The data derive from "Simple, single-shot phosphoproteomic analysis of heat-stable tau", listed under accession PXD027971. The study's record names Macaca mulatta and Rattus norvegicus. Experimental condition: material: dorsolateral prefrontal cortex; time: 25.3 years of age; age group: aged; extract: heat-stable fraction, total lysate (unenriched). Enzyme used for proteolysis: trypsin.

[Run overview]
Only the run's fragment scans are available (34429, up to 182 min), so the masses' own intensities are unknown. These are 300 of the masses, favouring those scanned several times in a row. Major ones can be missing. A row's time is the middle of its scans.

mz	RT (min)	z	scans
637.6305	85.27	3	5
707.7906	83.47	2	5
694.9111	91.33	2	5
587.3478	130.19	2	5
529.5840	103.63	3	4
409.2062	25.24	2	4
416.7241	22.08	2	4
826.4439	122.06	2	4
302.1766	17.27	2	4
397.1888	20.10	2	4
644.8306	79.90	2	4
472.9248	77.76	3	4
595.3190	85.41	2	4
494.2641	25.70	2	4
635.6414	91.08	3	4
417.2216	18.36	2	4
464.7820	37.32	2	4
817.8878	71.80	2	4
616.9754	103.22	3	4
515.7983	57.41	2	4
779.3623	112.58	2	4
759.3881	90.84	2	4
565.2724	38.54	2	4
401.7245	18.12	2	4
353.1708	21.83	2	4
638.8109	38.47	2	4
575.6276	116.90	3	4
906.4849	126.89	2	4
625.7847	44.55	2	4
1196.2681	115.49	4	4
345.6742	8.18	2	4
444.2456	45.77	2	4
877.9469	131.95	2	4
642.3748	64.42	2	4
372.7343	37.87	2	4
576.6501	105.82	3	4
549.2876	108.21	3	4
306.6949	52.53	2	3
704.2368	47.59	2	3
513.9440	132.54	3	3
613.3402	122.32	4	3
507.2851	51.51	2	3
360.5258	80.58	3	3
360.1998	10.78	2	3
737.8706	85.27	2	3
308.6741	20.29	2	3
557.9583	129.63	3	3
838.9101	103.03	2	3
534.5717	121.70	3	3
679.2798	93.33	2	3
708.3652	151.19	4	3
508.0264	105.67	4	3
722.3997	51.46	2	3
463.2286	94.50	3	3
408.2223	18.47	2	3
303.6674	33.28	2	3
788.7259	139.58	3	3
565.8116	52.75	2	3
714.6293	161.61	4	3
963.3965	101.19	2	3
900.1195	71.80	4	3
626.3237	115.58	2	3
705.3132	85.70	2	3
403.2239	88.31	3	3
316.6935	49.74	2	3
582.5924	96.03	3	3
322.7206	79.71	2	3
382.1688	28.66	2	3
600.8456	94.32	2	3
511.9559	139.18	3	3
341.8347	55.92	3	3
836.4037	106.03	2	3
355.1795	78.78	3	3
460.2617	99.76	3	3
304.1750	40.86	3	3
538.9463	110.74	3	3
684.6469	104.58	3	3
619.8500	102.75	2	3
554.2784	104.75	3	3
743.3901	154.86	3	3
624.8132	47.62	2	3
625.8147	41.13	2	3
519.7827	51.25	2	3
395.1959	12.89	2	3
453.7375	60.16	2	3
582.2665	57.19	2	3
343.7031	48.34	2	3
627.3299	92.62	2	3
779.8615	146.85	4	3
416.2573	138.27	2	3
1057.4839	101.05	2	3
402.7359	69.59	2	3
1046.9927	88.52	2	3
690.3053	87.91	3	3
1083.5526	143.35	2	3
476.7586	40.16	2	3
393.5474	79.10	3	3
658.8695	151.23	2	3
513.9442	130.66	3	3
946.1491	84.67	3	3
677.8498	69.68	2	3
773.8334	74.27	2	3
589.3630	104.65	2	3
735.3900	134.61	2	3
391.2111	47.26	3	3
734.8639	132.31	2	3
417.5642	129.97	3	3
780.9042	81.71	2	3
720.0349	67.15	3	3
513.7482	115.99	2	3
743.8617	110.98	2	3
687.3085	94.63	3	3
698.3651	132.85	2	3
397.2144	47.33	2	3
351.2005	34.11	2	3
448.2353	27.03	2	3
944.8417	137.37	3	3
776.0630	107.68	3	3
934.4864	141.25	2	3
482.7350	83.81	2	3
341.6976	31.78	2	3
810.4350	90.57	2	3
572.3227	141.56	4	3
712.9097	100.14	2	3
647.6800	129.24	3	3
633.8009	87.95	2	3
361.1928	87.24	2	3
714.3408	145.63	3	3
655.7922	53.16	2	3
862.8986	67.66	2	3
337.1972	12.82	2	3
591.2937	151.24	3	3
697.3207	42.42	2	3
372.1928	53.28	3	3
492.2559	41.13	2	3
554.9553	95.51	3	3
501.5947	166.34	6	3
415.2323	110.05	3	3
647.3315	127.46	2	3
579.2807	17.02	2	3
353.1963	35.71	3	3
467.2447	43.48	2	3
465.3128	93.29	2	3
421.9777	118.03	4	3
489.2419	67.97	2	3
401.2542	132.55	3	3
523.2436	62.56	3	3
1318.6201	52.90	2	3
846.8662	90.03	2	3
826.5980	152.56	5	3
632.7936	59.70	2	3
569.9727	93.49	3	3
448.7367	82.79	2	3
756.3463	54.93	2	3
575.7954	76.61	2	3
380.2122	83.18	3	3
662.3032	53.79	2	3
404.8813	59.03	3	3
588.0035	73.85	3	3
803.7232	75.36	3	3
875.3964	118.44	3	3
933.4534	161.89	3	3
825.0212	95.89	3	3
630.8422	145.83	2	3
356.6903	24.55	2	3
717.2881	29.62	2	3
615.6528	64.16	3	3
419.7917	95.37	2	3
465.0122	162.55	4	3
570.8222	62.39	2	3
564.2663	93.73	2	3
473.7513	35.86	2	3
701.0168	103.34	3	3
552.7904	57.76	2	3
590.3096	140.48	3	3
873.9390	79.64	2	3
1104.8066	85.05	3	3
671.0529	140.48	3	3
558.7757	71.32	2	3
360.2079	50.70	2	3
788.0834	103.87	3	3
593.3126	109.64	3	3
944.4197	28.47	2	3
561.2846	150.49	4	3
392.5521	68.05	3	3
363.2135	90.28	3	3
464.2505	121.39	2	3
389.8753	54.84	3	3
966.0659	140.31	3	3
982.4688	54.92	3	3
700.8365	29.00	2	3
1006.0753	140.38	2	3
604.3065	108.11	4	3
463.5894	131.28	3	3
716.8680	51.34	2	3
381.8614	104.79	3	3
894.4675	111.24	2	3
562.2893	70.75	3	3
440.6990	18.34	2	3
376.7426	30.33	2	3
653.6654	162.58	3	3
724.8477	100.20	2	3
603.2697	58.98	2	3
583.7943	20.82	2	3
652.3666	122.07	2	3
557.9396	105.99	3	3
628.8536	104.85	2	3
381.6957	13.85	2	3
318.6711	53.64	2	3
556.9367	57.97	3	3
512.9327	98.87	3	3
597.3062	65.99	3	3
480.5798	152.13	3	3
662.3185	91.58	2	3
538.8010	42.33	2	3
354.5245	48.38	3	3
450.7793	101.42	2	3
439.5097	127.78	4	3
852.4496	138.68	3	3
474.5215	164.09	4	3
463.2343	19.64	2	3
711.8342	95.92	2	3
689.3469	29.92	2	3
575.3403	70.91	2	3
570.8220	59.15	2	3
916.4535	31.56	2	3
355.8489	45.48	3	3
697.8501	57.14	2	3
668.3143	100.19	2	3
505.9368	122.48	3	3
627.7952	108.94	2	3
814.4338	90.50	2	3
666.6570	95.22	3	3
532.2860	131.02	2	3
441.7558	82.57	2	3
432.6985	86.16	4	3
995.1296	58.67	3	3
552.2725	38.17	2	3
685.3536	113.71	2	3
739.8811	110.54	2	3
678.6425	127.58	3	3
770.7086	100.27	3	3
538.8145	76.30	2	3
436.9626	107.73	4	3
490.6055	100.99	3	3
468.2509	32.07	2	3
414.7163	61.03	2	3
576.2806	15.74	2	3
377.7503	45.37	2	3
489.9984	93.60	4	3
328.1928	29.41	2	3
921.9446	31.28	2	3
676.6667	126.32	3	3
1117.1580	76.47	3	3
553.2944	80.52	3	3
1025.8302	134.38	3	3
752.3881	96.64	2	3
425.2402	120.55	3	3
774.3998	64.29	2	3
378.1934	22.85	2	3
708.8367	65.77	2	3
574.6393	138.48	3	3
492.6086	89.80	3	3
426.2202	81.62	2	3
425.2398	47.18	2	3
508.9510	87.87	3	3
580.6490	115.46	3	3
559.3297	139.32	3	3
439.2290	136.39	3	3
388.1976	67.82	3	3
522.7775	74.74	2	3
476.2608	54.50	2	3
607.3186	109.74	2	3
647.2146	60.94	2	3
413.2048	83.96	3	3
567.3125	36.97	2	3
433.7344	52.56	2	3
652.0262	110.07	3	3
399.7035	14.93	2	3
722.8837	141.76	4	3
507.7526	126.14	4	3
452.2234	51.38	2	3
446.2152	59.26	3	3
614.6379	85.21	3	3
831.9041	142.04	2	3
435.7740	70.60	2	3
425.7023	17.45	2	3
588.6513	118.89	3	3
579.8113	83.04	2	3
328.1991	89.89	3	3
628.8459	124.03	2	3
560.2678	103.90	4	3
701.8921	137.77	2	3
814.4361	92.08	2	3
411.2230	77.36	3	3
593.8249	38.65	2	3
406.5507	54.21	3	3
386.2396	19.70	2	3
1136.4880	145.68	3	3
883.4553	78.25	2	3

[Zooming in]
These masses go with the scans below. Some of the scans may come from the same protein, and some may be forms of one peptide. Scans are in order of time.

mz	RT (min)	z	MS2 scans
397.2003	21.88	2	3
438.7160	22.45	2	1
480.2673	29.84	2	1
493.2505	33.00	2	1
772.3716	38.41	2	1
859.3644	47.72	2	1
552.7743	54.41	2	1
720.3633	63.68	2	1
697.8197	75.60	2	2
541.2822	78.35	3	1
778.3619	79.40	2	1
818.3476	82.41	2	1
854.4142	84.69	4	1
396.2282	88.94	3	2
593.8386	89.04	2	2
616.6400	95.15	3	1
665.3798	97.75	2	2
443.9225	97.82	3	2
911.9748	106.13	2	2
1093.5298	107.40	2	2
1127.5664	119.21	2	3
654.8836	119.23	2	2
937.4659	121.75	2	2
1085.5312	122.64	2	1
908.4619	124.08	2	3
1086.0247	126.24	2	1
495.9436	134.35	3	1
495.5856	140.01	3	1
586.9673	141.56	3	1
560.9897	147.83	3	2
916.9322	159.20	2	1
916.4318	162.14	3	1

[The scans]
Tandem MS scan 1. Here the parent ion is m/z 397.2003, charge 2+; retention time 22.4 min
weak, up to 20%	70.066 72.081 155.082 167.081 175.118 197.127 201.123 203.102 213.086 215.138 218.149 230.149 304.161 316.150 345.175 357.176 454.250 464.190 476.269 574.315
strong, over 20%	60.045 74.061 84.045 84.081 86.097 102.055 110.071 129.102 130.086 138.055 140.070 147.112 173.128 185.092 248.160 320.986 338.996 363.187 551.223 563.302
Ranked matches:
1) ETSLDTK - 0.90
Protein: Glial fibrillary acidic protein (GFAP, I2CYJ9)
Fragment ions: S immonium at 60.045 | T immonium at 74.061 | E-H2O immonium at 84.045 | K-NH3 immonium at 84.081 | L/I immonium at 86.097 | a1 at 102.055 | y1-H2O at 129.102 | y1-NH3 at 130.086 | y1 at 147.112 | int(SL-CO) at 173.128 | int(SL) at 201.123 | a2 at 203.102 | b2-H2O at 213.086 | y2-H2O at 230.149 | y2 at 248.160 | int(SLD) at 316.150 | y3-H2O at 345.175 | y3 at 363.187 | y4 at 476.269 | y5 at 563.302

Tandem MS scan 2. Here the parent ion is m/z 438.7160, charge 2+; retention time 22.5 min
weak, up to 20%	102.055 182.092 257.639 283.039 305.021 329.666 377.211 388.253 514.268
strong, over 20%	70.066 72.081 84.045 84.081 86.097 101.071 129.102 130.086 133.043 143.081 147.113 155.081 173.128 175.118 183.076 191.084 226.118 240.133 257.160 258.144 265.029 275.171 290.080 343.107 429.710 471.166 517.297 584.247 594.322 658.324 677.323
Ranked matches:
1) QAC[+57.0215]EIQK - 0.99
Protein: Cx9C motif-containing protein 4 (MTCP1NB, F6QM91)
Fragment ions: E-H2O immonium at 84.045 | K-NH3 immonium at 84.081 | L/I immonium at 86.097 | a1 at 101.071 | E immonium at 102.055 | y1-H2O at 129.102 | y1-NH3 at 130.086 | C(cam) immonium at 133.043 | y1 at 147.113 | b2-H2O at 182.092 | b2-NH3 at 183.076 | y2-H2O at 257.160 | y2-NH3 at 258.144 | y2 at 275.171 | b3-NH3 at 343.107 | y3 at 388.253 | precursor-H2O++ at 429.710 | b4-H2O at 471.166 | y4 at 517.297 | b5-H2O at 584.247 | y5 at 677.323

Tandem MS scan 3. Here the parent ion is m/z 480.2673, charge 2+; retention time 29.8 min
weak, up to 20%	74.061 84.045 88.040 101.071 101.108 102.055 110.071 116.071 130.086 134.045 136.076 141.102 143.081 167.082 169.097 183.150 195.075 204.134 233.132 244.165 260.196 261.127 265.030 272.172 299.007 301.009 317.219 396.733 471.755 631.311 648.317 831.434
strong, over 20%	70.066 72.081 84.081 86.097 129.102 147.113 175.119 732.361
Ranked matches:
1) KVTNINDR - 0.90
Protein: WAS/WASL-interacting protein family member 2 (WIPF2, G7NI88)
Fragment ions: V immonium at 72.081 | T immonium at 74.061 | K-NH3 immonium at 84.081 | L/I immonium at 86.097 | D immonium at 88.040 | a1 at 101.108 | y1 at 175.119 | precursor-NH3++ at 471.755 | y5 at 631.311 | y6 at 732.361 | y7 at 831.434

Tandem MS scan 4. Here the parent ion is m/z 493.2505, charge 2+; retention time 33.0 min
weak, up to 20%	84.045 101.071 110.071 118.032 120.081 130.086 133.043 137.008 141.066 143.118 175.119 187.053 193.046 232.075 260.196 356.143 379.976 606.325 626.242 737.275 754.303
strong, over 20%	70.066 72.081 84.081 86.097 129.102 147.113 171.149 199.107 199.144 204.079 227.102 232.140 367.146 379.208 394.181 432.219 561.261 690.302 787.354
Ranked matches:
1) VVPEEAEGR - 0.99
Protein: Erythrocyte membrane protein band 4.1 like 1 (EPB41L1, F6UAX5)
Fragment ions: P immonium at 70.066 | V immonium at 72.081 | E-H2O immonium at 84.045 | a2 at 171.149 | y1 at 175.119 | int(PE-CO) at 199.107 | b2 at 199.144 | int(PE) at 227.102 | y2 at 232.140 | int(PEE) at 356.143 | y7++ at 394.181 | y4 at 432.219 | y5 at 561.261 | y6 at 690.302 | y7 at 787.354

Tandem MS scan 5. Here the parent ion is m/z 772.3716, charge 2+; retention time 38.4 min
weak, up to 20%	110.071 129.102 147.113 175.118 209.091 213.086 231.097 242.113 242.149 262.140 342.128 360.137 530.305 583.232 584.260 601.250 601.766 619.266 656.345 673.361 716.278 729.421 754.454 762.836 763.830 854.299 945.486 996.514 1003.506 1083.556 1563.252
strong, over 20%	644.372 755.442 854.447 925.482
Ranked matches:
1) TEETSAAPTPAGAAGGR - 0.99
Protein: Mitochondrial antiviral-signaling protein (MAVS, H9FXM3)
Fragment ions: y1 at 175.118 | b2-H2O at 213.086 | b2 at 231.097 | b3-H2O at 342.128 | b3 at 360.137 | b6-H2O at 601.250 | y8 at 656.345 | y10 at 854.447 | y11 at 925.482 | y12 at 996.514 | y13 at 1083.556

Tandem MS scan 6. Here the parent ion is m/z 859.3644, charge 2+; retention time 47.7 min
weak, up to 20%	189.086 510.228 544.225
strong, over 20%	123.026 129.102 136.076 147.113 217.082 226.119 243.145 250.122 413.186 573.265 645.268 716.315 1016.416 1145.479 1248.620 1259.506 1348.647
Ranked matches:
1) SENKNEGQDATMYCK - 0.99
Protein: Neuroplastin (NPTN, I2CYK1)
Fragment ions: y1-H2O at 129.102 | Y immonium at 136.076 | y1 at 147.113 | a2 at 189.086 | b2 at 217.082 | int(NK) at 243.145 | y2 at 250.122 | y3 at 413.186 | y4 at 544.225 | b5 at 573.265 | y5 at 645.268 | y6 at 716.315 | y9 at 1016.416 | y10 at 1145.479 | y11 at 1259.506

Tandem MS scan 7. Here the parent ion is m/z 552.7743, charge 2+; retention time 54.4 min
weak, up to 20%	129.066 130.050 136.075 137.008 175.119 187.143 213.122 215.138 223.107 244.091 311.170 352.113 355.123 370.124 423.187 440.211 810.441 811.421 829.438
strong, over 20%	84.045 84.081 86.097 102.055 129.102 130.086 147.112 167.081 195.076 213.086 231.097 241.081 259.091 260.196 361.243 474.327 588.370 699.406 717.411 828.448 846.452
Ranked matches:
1) EEEENLTLK - 0.99
Protein: Cx9C motif-containing protein 4 (MTCP1NB, F6QM91)
Fragment ions: E-H2O immonium at 84.045 | K-NH3 immonium at 84.081 | L/I immonium at 86.097 | a1 at 102.055 | y1-H2O at 129.102 | y1-NH3 at 130.086 | y1 at 147.112 | int(LT-CO) at 187.143 | int(LT) at 215.138 | a2 at 231.097 | b2-H2O at 241.081 | int(EN) at 244.091 | b2 at 259.091 | y2 at 260.196 | y3 at 361.243 | b3-H2O at 370.124 | y4 at 474.327 | y5 at 588.370 | y6-H2O at 699.406 | y6 at 717.411 | y7-H2O at 828.448 | y7 at 846.452

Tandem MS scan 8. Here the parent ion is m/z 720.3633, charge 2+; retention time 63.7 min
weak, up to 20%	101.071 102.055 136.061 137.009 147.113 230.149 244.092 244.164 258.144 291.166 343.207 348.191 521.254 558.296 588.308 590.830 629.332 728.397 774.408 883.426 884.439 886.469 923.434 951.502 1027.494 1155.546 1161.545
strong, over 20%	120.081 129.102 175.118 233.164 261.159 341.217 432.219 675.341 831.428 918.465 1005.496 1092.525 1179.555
Ranked matches:
1) FISSSSGVSGVGAER - 0.99
Protein: calcium/calmodulin-dependent protein kinase (CAMK1D, H9FXH1)
Fragment ions: E immonium at 102.055 | F immonium at 120.081 | y1 at 175.118 | a2 at 233.164 | b2 at 261.159 | b3 at 348.191 | y4 at 432.219 | y6 at 588.308 | y7 at 675.341 | y8 at 774.408 | y9 at 831.428 | y10 at 918.465 | y11 at 1005.496 | y12 at 1092.525 | y13-H2O at 1161.545 | y13 at 1179.555

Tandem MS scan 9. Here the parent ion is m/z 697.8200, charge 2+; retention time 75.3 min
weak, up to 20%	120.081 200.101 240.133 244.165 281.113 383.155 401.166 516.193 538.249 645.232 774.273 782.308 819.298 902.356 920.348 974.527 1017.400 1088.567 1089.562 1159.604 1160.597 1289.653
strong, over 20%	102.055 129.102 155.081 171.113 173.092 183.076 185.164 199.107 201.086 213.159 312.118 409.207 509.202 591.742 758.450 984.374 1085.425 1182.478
Ranked matches:
1) VLPTSDDEEKDF - 0.99
Protein: SRA stem-loop-interacting RNA-binding protein, mitochondrial (SLIRP, G7MYX2)
Fragment ions: E immonium at 102.055 | F immonium at 120.081 | int(PT-CO) at 171.113 | a2 at 185.164 | int(PT) at 199.107 | b2 at 213.159 | y2 at 281.113 | int(PTSD) at 401.166 | y3 at 409.207 | int(PTSDD) at 516.193 | y4 at 538.249 | y10++ at 591.742 | int(PTSDDE) at 645.232 | y8 at 984.374 | y9 at 1085.425 | y10 at 1182.478

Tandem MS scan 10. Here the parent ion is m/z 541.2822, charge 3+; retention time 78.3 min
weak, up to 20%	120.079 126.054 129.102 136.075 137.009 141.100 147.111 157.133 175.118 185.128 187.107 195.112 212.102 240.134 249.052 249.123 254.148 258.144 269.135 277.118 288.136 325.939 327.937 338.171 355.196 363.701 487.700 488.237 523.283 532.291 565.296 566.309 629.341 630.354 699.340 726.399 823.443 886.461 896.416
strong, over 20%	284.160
Ranked matches:
1) TGPSGQSLAPPPPPYR - 0.90
Protein: WAS/WASL-interacting protein family member 2 (WIPF2, G7NI88)
Fragment ions: Y immonium at 136.075 | y1 at 175.118 | y6++ at 363.701 | y4 at 532.291 | y5 at 629.341 | y6 at 726.399 | y7 at 823.443

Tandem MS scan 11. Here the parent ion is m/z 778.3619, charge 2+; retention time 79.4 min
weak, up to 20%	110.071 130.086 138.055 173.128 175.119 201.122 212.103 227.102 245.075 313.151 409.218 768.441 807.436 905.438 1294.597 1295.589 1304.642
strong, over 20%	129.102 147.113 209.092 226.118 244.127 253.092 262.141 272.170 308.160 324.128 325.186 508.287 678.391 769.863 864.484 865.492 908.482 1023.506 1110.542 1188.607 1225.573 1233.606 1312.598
Ranked matches:
1) DKSDSDTEGLVFSR - 0.99
Protein: Erythrocyte membrane protein band 4.1 like 1 (EPB41L1, F6UAX5)
Fragment ions: y1 at 175.119 | b2-H2O at 226.118 | b2-NH3 at 227.102 | b2 at 244.127 | b3-H2O at 313.151 | y3 at 409.218 | y4 at 508.287 | y6 at 678.391 | y7 at 807.436 | y8 at 908.482 | y9 at 1023.506 | y10 at 1110.542 | y11 at 1225.573 | y12 at 1312.598

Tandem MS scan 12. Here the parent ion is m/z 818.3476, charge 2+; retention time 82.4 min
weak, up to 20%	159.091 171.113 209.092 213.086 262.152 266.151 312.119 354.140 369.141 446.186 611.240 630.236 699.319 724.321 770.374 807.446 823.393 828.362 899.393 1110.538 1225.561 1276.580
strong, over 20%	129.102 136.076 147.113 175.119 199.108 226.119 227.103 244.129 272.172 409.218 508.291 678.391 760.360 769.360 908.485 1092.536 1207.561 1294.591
Relative to scan 11, the neutral mass is about 79.97 Da heavier. Recurring here: that scan's b2, y1, y3, y4, y6, y7 and y8.
Ranked matches:
1) DKSDS[+79.9663]DTEGLVFSR - 0.90
2) DKS[+79.9663]DSDTEGLVFSR - 0.05
Positional isomers that this scan does not fully resolve.
Protein: Erythrocyte membrane protein band 4.1 like 1 (EPB41L1, F6UAX5)
Fragment ions for the leading candidate: int(GL) at 171.113 | y1 at 175.119 | b2-H2O at 226.119 | b2-NH3 at 227.103 | b2 at 244.129 | y2 at 262.152 | y3 at 409.218 | b4 at 446.186 | y4 at 508.291 | b6-H3PO4 at 630.236 | y6 at 678.391 | precursor-H3PO4++ at 769.360 | y7 at 807.446 | y8 at 908.485 | y10-H3PO4 at 1092.536 | y11-H3PO4 at 1207.561 | b12-H3PO4 at 1276.580 | y12-H3PO4 at 1294.591

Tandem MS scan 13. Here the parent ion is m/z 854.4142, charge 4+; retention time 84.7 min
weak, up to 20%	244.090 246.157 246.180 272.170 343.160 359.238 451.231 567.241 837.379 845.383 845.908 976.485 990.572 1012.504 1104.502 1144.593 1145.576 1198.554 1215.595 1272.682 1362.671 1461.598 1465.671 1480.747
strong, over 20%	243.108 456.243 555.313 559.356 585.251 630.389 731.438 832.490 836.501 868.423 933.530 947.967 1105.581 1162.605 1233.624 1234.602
Ranked matches:
1) YKNIGAKLVQDVANNT[+79.9663]NEEAGDGTTTATVLAR - 0.85
Protein: 60 kDa heat shock protein, mitochondrial (HSPD1, H9FTU5)
Fragment ions: int(QD) at 244.090 | y2 at 246.157 | int(VQD) at 343.160 | y3 at 359.238 | int(LVQD) at 456.243 | y5 at 559.356 | y6 at 630.389 | y7 at 731.438 | y8 at 832.490 | y9 at 933.530 | y10 at 990.572 | y11 at 1105.581 | y12-H2O at 1144.593 | y12-NH3 at 1145.576 | y12 at 1162.605 | y13 at 1233.624 | y14 at 1362.671

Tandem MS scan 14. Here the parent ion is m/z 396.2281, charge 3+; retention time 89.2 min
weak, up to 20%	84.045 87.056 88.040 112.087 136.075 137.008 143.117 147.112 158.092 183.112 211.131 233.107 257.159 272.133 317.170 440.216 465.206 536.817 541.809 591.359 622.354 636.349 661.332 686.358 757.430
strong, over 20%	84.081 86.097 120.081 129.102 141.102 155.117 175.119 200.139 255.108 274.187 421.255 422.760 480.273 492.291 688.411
Ranked matches:
1) NIDRPVAFVR - 0.99
Protein: SRA stem-loop-interacting RNA-binding protein, mitochondrial (SLIRP, G7MYX2)
Fragment ions: L/I immonium at 86.097 | a1 at 87.056 | D immonium at 88.040 | R-NH3 immonium at 112.087 | F immonium at 120.081 | y1-NH3 at 158.092 | y1 at 175.119 | a2 at 200.139 | y3++ at 211.131 | y2-NH3 at 257.159 | int(DR) at 272.133 | y2 at 274.187 | y3 at 421.255 | y7++ at 422.760 | y8++ at 480.273 | y4 at 492.291 | y9++ at 536.817 | y5 at 591.359 | y6 at 688.411

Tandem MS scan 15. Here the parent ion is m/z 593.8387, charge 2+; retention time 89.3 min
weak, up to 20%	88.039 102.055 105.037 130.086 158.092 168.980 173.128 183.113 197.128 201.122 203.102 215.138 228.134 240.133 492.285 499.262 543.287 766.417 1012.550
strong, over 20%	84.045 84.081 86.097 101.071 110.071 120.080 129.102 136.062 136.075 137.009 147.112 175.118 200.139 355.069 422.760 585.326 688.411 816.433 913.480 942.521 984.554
The same neutral mass as scan 14, at another charge and at about the same time. The peaks in common include scan 14's y1, y4, y6 and y7++.
Ranked matches:
1) NIDRPVAFVR - 0.99
Protein: SRA stem-loop-interacting RNA-binding protein, mitochondrial (SLIRP, G7MYX2)
Fragment ions: L/I immonium at 86.097 | D immonium at 88.039 | F immonium at 120.080 | y1-NH3 at 158.092 | y1 at 175.118 | int(PV) at 197.128 | a2 at 200.139 | b2 at 228.134 | y7++ at 422.760 | y4 at 492.285 | b4 at 499.262 | precursor-NH3++ at 585.326 | y6 at 688.411 | b7 at 766.417 | b8 at 913.480 | y8-NH3 at 942.521 | a9 at 984.554 | b9 at 1012.550

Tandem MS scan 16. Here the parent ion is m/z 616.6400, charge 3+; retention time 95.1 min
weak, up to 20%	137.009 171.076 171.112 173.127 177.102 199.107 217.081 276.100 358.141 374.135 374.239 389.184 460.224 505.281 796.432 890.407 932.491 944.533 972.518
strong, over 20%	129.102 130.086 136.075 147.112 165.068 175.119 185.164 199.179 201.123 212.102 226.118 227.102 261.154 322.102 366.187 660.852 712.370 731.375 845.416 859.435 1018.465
Ranked matches:
1) M[+15.9949]QLKPM[+15.9949]EINPEMLNK - 0.99
Protein: Ubiquitin carboxyl-terminal hydrolase (UCHL1, A0A1D5RBB0)
Fragment ions: y1-H2O at 129.102 | y1-NH3 at 130.086 | y1 at 147.112 | b2-CH4SO at 212.102 | y2 at 261.154 | b2 at 276.100 | int(PEM) at 358.141 | y6++ at 366.187 | int(PM[+15.9949]E) at 374.135 | y3 at 374.239 | b3 at 389.184 | y4 at 505.281 | y6 at 731.375 | y7 at 845.416 | b7 at 890.407

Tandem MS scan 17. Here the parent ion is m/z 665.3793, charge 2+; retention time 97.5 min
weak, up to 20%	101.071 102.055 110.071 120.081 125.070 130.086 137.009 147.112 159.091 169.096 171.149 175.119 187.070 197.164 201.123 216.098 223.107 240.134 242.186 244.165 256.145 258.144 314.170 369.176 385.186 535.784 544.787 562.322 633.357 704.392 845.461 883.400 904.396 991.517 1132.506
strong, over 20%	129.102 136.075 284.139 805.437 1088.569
Ranked matches:
1) KIPWTAASSQLK - 0.99
Protein: SRA stem-loop-interacting RNA-binding protein, mitochondrial (SLIRP, G7MYX2)
Fragment ions: Q immonium at 101.071 | y1-H2O at 129.102 | y1-NH3 at 130.086 | y1 at 147.112 | W immonium at 159.091 | b2 at 242.186 | int(PWT) at 385.186 | b10++ at 535.784 | y10++ at 544.787 | y5 at 562.322 | y6 at 633.357 | y7 at 704.392 | y8 at 805.437 | y9 at 991.517 | y10 at 1088.569

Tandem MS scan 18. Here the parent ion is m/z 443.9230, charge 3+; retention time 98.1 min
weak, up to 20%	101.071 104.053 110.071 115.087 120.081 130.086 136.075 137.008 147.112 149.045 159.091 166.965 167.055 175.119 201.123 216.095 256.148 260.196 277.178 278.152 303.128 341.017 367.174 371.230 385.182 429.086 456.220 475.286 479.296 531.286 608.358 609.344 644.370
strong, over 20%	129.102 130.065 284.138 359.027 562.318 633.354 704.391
The same neutral mass as scan 17, at another charge. The peaks in common include that scan's y1, y5, y6 and y7.
Ranked matches:
1) KIPWTAASSQLK - 0.99
Protein: SRA stem-loop-interacting RNA-binding protein, mitochondrial (SLIRP, G7MYX2)
Fragment ions: Q immonium at 101.071 | y1-H2O at 129.102 | y1-NH3 at 130.086 | y1 at 147.112 | W immonium at 159.091 | y2 at 260.196 | int(SSQ) at 303.128 | y3-NH3 at 371.230 | int(PWTA) at 456.220 | y4 at 475.286 | y5 at 562.318 | b5-H2O at 608.358 | y6 at 633.354 | y7 at 704.391

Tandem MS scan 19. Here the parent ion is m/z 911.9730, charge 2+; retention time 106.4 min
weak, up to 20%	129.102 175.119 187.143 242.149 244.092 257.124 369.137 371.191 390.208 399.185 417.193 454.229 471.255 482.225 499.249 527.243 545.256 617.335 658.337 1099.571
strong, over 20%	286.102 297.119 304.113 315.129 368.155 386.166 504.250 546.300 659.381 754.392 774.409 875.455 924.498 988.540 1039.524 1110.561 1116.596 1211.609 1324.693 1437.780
Ranked matches:
1) EQLQTLIPY[+79.9663]VLNPSK - 0.40
2) LQTC[+57.0215]LPKLT[+79.9663]ASRAQR - 0.10
Protein: Atlastin-3 (Atl3, Q0ZHH6, Rattus norvegicus), if the peptide is right
Fragment ions for the leading candidate: y1-H2O at 129.102 | b3 at 371.191 | a4 at 471.255 | b4-NH3 at 482.225 | b4 at 499.249 | y13-H2O++ at 774.409 | y9 at 1110.561 | y11 at 1324.693

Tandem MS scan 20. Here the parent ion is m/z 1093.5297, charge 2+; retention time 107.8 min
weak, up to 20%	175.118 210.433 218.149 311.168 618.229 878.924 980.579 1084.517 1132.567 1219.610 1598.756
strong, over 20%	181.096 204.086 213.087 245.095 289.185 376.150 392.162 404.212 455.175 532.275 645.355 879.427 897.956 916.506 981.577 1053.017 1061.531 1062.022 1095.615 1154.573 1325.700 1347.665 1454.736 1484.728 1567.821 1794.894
Ranked matches:
1) M[+15.9949]PFPVNHGASSEGTLLQDAAK - 0.99
Protein: Ubiquitin carboxyl-terminal hydrolase (UCHL1, A0A1D5RBB0)
Fragment ions: b2-CH4SO at 181.096 | y2 at 218.149 | b2 at 245.095 | y3 at 289.185 | int(PVN) at 311.168 | b3 at 392.162 | y4 at 404.212 | y5 at 532.275 | y6 at 645.355 | y18++ at 897.956 | y9 at 916.506 | precursor-CH4SO++ at 1061.531 | precursor-H2O++ at 1084.517 | y11 at 1132.567 | y12 at 1219.610 | y14 at 1347.665 | y15 at 1484.728 | y16 at 1598.756 | y18 at 1794.894

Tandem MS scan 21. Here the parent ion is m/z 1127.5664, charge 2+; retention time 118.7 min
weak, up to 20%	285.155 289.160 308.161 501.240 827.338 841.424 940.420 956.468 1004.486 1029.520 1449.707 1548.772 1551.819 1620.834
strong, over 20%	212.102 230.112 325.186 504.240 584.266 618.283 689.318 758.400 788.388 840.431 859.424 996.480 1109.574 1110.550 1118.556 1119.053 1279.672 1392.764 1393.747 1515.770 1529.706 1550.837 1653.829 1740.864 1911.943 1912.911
Ranked matches:
1) QTIGNSCGTIGLIHAVANNQDK - 0.99
Protein: Ubiquitin carboxyl-terminal hydrolase (UCHL1, A0A1D5RBB0)
Fragment ions: b2-H2O at 212.102 | b2 at 230.112 | int(IGN) at 285.155 | b3-H2O at 325.186 | y4 at 504.240 | b6-NH3 at 584.266 | y5 at 618.283 | y6 at 689.318 | y7 at 788.388 | y8-H2O at 841.424 | y8 at 859.424 | y19++ at 956.468 | y9 at 996.480 | y20-NH3++ at 1004.486 | y10 at 1109.574 | precursor-H2O++ at 1118.556 | precursor-NH3++ at 1119.053 | y12 at 1279.672 | y13 at 1392.764 | b15-NH3 at 1449.707 | b16-NH3 at 1548.772 | y15 at 1550.837 | y16 at 1653.829 | y17 at 1740.864 | y19 at 1911.943

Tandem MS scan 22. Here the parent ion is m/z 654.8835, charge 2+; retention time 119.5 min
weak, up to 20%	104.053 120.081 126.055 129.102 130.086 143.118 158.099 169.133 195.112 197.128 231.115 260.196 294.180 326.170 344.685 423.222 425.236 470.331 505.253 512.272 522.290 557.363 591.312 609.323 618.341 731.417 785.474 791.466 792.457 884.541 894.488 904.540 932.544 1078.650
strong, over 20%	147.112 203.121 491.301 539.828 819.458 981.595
Ranked matches:
1) MVPPVEVSPLIK - 0.99
Protein: ATP synthase F(0) complex subunit e, mitochondrial (ATP5ME, A0A5F7ZD46)
Fragment ions: M immonium at 104.053 | y1-H2O at 129.102 | y1-NH3 at 130.086 | y1 at 147.112 | int(VP-CO) at 169.133 | int(PP) at 195.112 | int(VP) at 197.128 | a2 at 203.121 | b2 at 231.115 | y2 at 260.196 | int(VPP) at 294.180 | int(PVE) at 326.170 | int(PPVE) at 423.222 | int(PVEV) at 425.236 | y4 at 470.331 | y9++ at 491.301 | int(PVEVS) at 512.272 | int(PPVEV) at 522.290 | y10++ at 539.828 | y5 at 557.363 | int(PPVEVS) at 609.323 | y7 at 785.474 | y8 at 884.541 | y9 at 981.595 | y10 at 1078.650
Probable co-eluting peptide: AVENYLIQMAR (2+), giving y4 at 505.253 | y5 at 618.341 | y6 at 731.417 | y7 at 894.488

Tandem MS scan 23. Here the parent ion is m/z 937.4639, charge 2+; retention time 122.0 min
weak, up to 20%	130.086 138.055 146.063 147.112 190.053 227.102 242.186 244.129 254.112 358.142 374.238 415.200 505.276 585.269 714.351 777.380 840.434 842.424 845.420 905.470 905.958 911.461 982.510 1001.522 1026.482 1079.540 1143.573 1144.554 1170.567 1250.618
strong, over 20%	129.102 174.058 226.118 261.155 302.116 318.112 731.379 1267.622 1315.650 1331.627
Compared with scan 16, this peptide measures about 26.02 Da heavier. Shared peaks include that scan's y1, y2, y3, y4, y6 and y7. Shifted by that mass: scan 16's b2 to 302.116, b3 to 415.200.
Ranked matches:
1) [+42.0106]-MQLKPM[+15.9949]EINPEMLNK - 0.99
Protein: Ubiquitin carboxyl-terminal hydrolase (UCHL1, A0A1D5RBB0)
Fragment ions: y1-H2O at 129.102 | y1-NH3 at 130.086 | a1 at 146.063 | y1 at 147.112 | b1 at 174.058 | int(PE) at 227.102 | int(LK) at 242.186 | y2-NH3 at 244.129 | y2 at 261.155 | b2 at 302.116 | int(PEM) at 358.142 | y3 at 374.238 | b3 at 415.200 | y4 at 505.276 | int(PEMLN) at 585.269 | y6-NH3 at 714.351 | y6 at 731.379 | y14-NH3++ at 842.424 | y7 at 845.420 | y11 at 1331.627

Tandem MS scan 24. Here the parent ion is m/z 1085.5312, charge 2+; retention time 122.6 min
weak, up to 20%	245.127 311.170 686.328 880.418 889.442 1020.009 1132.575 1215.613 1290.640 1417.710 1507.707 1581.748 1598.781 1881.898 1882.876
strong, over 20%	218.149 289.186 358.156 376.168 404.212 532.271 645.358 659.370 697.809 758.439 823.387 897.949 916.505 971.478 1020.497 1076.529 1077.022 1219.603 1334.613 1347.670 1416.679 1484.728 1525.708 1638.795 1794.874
Relative to scan 20, this peptide measures about 16.00 Da lighter. Recurring here: scan 20's y9, y11, y12, y14, y15, y16, y18 and y18++. Shifted by that mass: that scan's b3 to 376.168.
Ranked matches:
1) MPFPVNHGASSEGTLLQDAAK - 0.99
Protein: Ubiquitin carboxyl-terminal hydrolase (UCHL1, A0A1D5RBB0)
Fragment ions: y2 at 218.149 | int(PF) at 245.127 | y3 at 289.186 | int(PVN) at 311.170 | b3-H2O at 358.156 | b3 at 376.168 | y4 at 404.212 | y5 at 532.271 | y6 at 645.358 | b6 at 686.328 | b14-H2O++ at 697.809 | y7 at 758.439 | b7 at 823.387 | b8 at 880.418 | y18-NH3++ at 889.442 | y18++ at 897.949 | y9 at 916.505 | y19++ at 971.478 | y20++ at 1020.009 | precursor-H2O++ at 1076.529 | precursor-NH3++ at 1077.022 | y11 at 1132.575 | y12 at 1219.603 | y13 at 1290.640 | y14 at 1347.670 | y15 at 1484.728 | b15-H2O at 1507.707 | b15 at 1525.708 | y16-NH3 at 1581.748 | y16 at 1598.781 | b16 at 1638.795 | y18 at 1794.874 | b18 at 1881.898

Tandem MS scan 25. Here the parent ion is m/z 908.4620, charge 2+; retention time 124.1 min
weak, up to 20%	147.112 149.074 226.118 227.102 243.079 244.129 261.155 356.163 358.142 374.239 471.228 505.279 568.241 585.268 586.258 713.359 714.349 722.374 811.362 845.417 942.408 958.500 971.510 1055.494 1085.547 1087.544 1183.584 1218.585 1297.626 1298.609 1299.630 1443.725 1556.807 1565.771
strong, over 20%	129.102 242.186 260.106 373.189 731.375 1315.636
Against scan 16, the neutral mass is about 31.99 Da lighter. Recurring here: that scan's y1, y2, y3, y4, y6 and y7.
Ranked matches:
1) MQLKPMEINPEMLNK - 0.99
Protein: Ubiquitin carboxyl-terminal hydrolase (UCHL1, A0A1D5RBB0)
Fragment ions: y1-H2O at 129.102 | y1 at 147.112 | int(PE) at 227.102 | int(LK) at 242.186 | b2-NH3 at 243.079 | y2-NH3 at 244.129 | b2 at 260.106 | y2 at 261.155 | b3-NH3 at 356.163 | int(PME) at 358.142 | b3 at 373.189 | y3 at 374.239 | int(PMEI) at 471.228 | y4 at 505.279 | int(PMEIN) at 585.268 | y6-H2O at 713.359 | y6-NH3 at 714.349 | y12++ at 722.374 | y6 at 731.375 | y7 at 845.417 | y8 at 958.500 | b8 at 971.510 | b9 at 1085.547 | y9 at 1087.544 | y10 at 1218.585 | y11-H2O at 1297.626 | y11-NH3 at 1298.609 | y11 at 1315.636 | y12 at 1443.725 | y13 at 1556.807

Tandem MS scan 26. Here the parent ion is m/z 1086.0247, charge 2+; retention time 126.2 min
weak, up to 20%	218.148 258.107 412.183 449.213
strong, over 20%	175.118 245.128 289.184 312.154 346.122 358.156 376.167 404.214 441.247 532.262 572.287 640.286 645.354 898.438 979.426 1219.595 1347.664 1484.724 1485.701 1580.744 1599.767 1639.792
Relative to scan 24, the neutral mass is about 0.99 Da heavier. Recurring here: that scan's y2, y3, y4, y5, y6, y12, y14 and y15. Moved by the same mass, divided by the ion's charge: that scan's y16 to 1599.767, y18++ to 898.438.
Ranked matches:
1) MPFPVN[+0.9840]HGASSEGTLLQDAAK - 0.95
Protein: Ubiquitin carboxyl-terminal hydrolase (UCHL1, A0A1D5RBB0)
Fragment ions: y2 at 218.148 | int(PF) at 245.128 | int(DAA) at 258.107 | y3 at 289.184 | int(PVN[+0.9840]) at 312.154 | b3-H2O at 358.156 | b3 at 376.167 | y4 at 404.214 | int(PFPV) at 441.247 | int(PVN[+0.9840]H) at 449.213 | y5 at 532.262 | b5 at 572.287 | y6 at 645.354 | y18++ at 898.438 | y12 at 1219.595 | y14 at 1347.664 | y15 at 1484.724 | y16 at 1599.767

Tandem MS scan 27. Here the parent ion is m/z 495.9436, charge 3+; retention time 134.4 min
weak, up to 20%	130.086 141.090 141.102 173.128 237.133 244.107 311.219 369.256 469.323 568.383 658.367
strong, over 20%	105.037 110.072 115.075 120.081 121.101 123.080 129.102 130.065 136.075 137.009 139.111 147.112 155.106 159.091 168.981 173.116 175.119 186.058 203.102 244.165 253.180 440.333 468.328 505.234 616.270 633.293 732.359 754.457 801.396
Ranked matches:
1) KLGLVGWVQNTDR - 0.90
Protein: Acylphosphatase (ACYP1, H9EWH1)
Fragment ions: b3-H2O++ at 141.102 | W immonium at 159.091 | y1 at 175.119 | y4 at 505.234 | b6 at 568.383 | y5-NH3 at 616.270 | y5 at 633.293 | y6 at 732.359 | b7 at 754.457

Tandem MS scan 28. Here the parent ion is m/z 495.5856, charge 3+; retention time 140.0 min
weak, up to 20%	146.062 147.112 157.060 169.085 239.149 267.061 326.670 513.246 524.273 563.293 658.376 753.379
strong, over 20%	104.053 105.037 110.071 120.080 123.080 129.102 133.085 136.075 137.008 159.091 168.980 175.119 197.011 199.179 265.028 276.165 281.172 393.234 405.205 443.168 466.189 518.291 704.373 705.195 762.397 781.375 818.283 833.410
Ranked matches:
1) VRHMQEWLETR - 0.99
Protein: Acylphosphatase (ACYP1, H9EWH1)
Fragment ions: M immonium at 104.053 | H immonium at 110.071 | b2-NH3++ at 120.080 | W immonium at 159.091 | y1 at 175.119 | b2-NH3 at 239.149 | y2 at 276.165 | b5++ at 326.670 | b3 at 393.234 | y3 at 405.205 | y4 at 518.291 | b4 at 524.273 | y5 at 704.373 | a6 at 753.379 | b6 at 781.375 | y6 at 833.410

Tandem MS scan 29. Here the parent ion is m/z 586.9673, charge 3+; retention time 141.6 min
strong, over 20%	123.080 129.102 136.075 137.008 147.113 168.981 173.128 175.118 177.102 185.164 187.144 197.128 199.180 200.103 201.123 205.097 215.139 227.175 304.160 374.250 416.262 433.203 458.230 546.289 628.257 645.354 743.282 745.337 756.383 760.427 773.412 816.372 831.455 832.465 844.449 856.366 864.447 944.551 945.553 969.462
Ranked matches:
1) SLEQSEAAVAQVLEER - 0.99
Protein: Leucine zipper tumor suppressor family member 3 (LZTS3, F6QR40)
Fragment ions: a2 at 173.128 | y1 at 175.118 | b2 at 201.123 | y2 at 304.160 | y3 at 433.203 | y4 at 546.289 | y5 at 645.354 | b7 at 745.337 | y6-NH3 at 756.383 | y6 at 773.412 | b8 at 816.372 | y7 at 844.449

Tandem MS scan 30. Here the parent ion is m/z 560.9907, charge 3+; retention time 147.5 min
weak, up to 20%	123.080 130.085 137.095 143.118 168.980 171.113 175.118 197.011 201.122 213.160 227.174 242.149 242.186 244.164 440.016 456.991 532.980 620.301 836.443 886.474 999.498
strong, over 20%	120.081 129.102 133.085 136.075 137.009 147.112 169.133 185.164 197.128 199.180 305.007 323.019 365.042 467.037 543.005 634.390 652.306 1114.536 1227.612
Ranked matches:
1) VILKLDYSDFQIVK - 0.99
Protein: Acylphosphatase (ACYP1, H9EWH1)
Fragment ions: F immonium at 120.081 | y1-H2O at 129.102 | y1-NH3 at 130.085 | Y immonium at 136.075 | y1 at 147.112 | a2 at 185.164 | b2 at 213.160 | y4++ at 244.164 | y5 at 634.390 | y7 at 836.443 | y8 at 999.498 | y9 at 1114.536 | y10 at 1227.612

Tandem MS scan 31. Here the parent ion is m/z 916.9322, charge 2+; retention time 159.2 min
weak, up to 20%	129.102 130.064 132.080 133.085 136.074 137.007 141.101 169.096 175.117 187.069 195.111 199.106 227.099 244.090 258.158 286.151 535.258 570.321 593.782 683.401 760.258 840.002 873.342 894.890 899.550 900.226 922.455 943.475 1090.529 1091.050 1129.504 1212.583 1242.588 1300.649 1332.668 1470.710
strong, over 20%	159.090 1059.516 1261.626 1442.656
Ranked matches:
1) ADEDEEALKQLAEWVS - 0.90
Protein: Charged multivesicular body protein 4A (A0A5F8A6J7)
Fragment ions: W immonium at 159.090 | b2 at 187.069 | b7 at 760.258 | b8 at 873.342 | y8-NH3 at 943.475 | b10 at 1129.504 | b11 at 1242.588 | b13 at 1442.656

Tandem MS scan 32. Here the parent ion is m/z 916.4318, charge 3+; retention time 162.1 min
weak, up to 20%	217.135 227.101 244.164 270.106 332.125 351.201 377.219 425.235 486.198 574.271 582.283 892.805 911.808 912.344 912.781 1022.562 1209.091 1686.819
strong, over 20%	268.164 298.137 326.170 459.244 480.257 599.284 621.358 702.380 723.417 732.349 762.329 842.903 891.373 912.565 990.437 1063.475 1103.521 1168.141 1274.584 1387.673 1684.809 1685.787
Ranked matches:
1) ICDPGLTSFEPEALGNLVEGMDFHR - 0.99
Protein: calcium/calmodulin-dependent protein kinase (CAMK2B, F6PKZ8)
Fragment ions: int(EP) at 227.101 | int(PGL) at 268.164 | int(DPG) at 270.106 | int(PEA) at 298.137 | b3 at 332.125 | y3 at 459.244 | b5 at 486.198 | y4 at 574.271 | int(PEALGN) at 582.283 | b6 at 599.284 | y6 at 762.329 | y15++ at 842.903 | y7 at 891.373 | y8 at 990.437 | b10 at 1063.475 | y9 at 1103.521 | y11 at 1274.584 | y12 at 1387.673 | y15 at 1684.809

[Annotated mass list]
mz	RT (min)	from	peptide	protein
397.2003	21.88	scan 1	ETSLDTK	GFAP
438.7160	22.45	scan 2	QAC[+57.0215]EIQK	MTCP1NB
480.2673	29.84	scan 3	KVTNINDR	WIPF2
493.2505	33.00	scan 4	VVPEEAEGR	EPB41L1
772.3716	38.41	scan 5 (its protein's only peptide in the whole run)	TEETSAAPTPAGAAGGR	MAVS (rests on one peptide)
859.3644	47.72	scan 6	SENKNEGQDATMYCK	NPTN
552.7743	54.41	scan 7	EEEENLTLK	MTCP1NB
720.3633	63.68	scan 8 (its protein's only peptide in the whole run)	FISSSSGVSGVGAER	CAMK1D (rests on one peptide)
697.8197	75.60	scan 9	VLPTSDDEEKDF	SLIRP
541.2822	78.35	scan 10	TGPSGQSLAPPPPPYR	WIPF2
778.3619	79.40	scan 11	DKSDSDTEGLVFSR	EPB41L1
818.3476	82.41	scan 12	DKSDS[+79.9663]DTEGLVFSR (site uncertain)	EPB41L1
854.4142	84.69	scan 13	YKNIGAKLVQDVANNT[+79.9663]NEEAGDGTTTATVLAR	HSPD1
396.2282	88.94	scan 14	NIDRPVAFVR	SLIRP
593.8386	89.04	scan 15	NIDRPVAFVR	SLIRP
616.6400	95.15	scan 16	M[+15.9949]QLKPM[+15.9949]EINPEMLNK	UCHL1
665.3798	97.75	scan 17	KIPWTAASSQLK	SLIRP
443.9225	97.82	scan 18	KIPWTAASSQLK	SLIRP
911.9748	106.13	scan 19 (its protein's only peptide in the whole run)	EQLQTLIPY[+79.9663]VLNPSK (only a guess)	Atl3, if the peptide is right (rests on one peptide)
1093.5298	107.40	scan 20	M[+15.9949]PFPVNHGASSEGTLLQDAAK	UCHL1
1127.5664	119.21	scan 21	QTIGNSCGTIGLIHAVANNQDK	UCHL1
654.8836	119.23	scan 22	MVPPVEVSPLIK	ATP5ME
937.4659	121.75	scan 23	[+42.0106]-MQLKPM[+15.9949]EINPEMLNK	UCHL1
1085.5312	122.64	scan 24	MPFPVNHGASSEGTLLQDAAK	UCHL1
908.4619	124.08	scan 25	MQLKPMEINPEMLNK	UCHL1
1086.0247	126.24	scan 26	MPFPVN[+0.9840]HGASSEGTLLQDAAK	UCHL1
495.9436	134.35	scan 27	KLGLVGWVQNTDR	ACYP1
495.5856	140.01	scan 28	VRHMQEWLETR	ACYP1
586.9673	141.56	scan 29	SLEQSEAAVAQVLEER	LZTS3
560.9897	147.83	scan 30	VILKLDYSDFQIVK	ACYP1
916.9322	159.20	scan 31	ADEDEEALKQLAEWVS	Charged multivesicular body protein 4A (A0A5F8A6J7)
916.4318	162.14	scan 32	ICDPGLTSFEPEALGNLVEGMDFHR	CAMK2B

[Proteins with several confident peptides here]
- Scans 2 and 7: 2 peptides of Cx9C motif-containing protein 4 (MTCP1NB, F6QM91). These scans cover residues 10-16 and 56-64 of its 68 residues.
- Scans 3 and 10: 2 peptides of WAS/WASL-interacting protein family member 2 (WIPF2, G7NI88). These scans cover residues 52-59 and 241-256 of its 440 residues.
- Scans 4, 11 and 12: 2 peptides of Erythrocyte membrane protein band 4.1 like 1 (EPB41L1, F6UAX5). These scans cover residues 1080-1088 and 1361-1374 of its 1595 residues.
- Scans 9, 14, 15, 17 and 18: 3 peptides of SRA stem-loop-interacting RNA-binding protein, mitochondrial (SLIRP, G7MYX2). These scans cover residues 15-36 and 98-109 of its 109 residues.
- Scans 16, 20, 21, 23, 24, 25 and 26: 3 peptides of Ubiquitin carboxyl-terminal hydrolase (UCHL1, A0A1D5RBB0). These scans cover residues 121-135, 204-225 and 299-319 of its 343 residues.
- Scans 27, 28 and 30: 3 peptides of Acylphosphatase (ACYP1, H9EWH1). These scans cover residues 33-45, 59-69 and 86-99 of its 99 residues.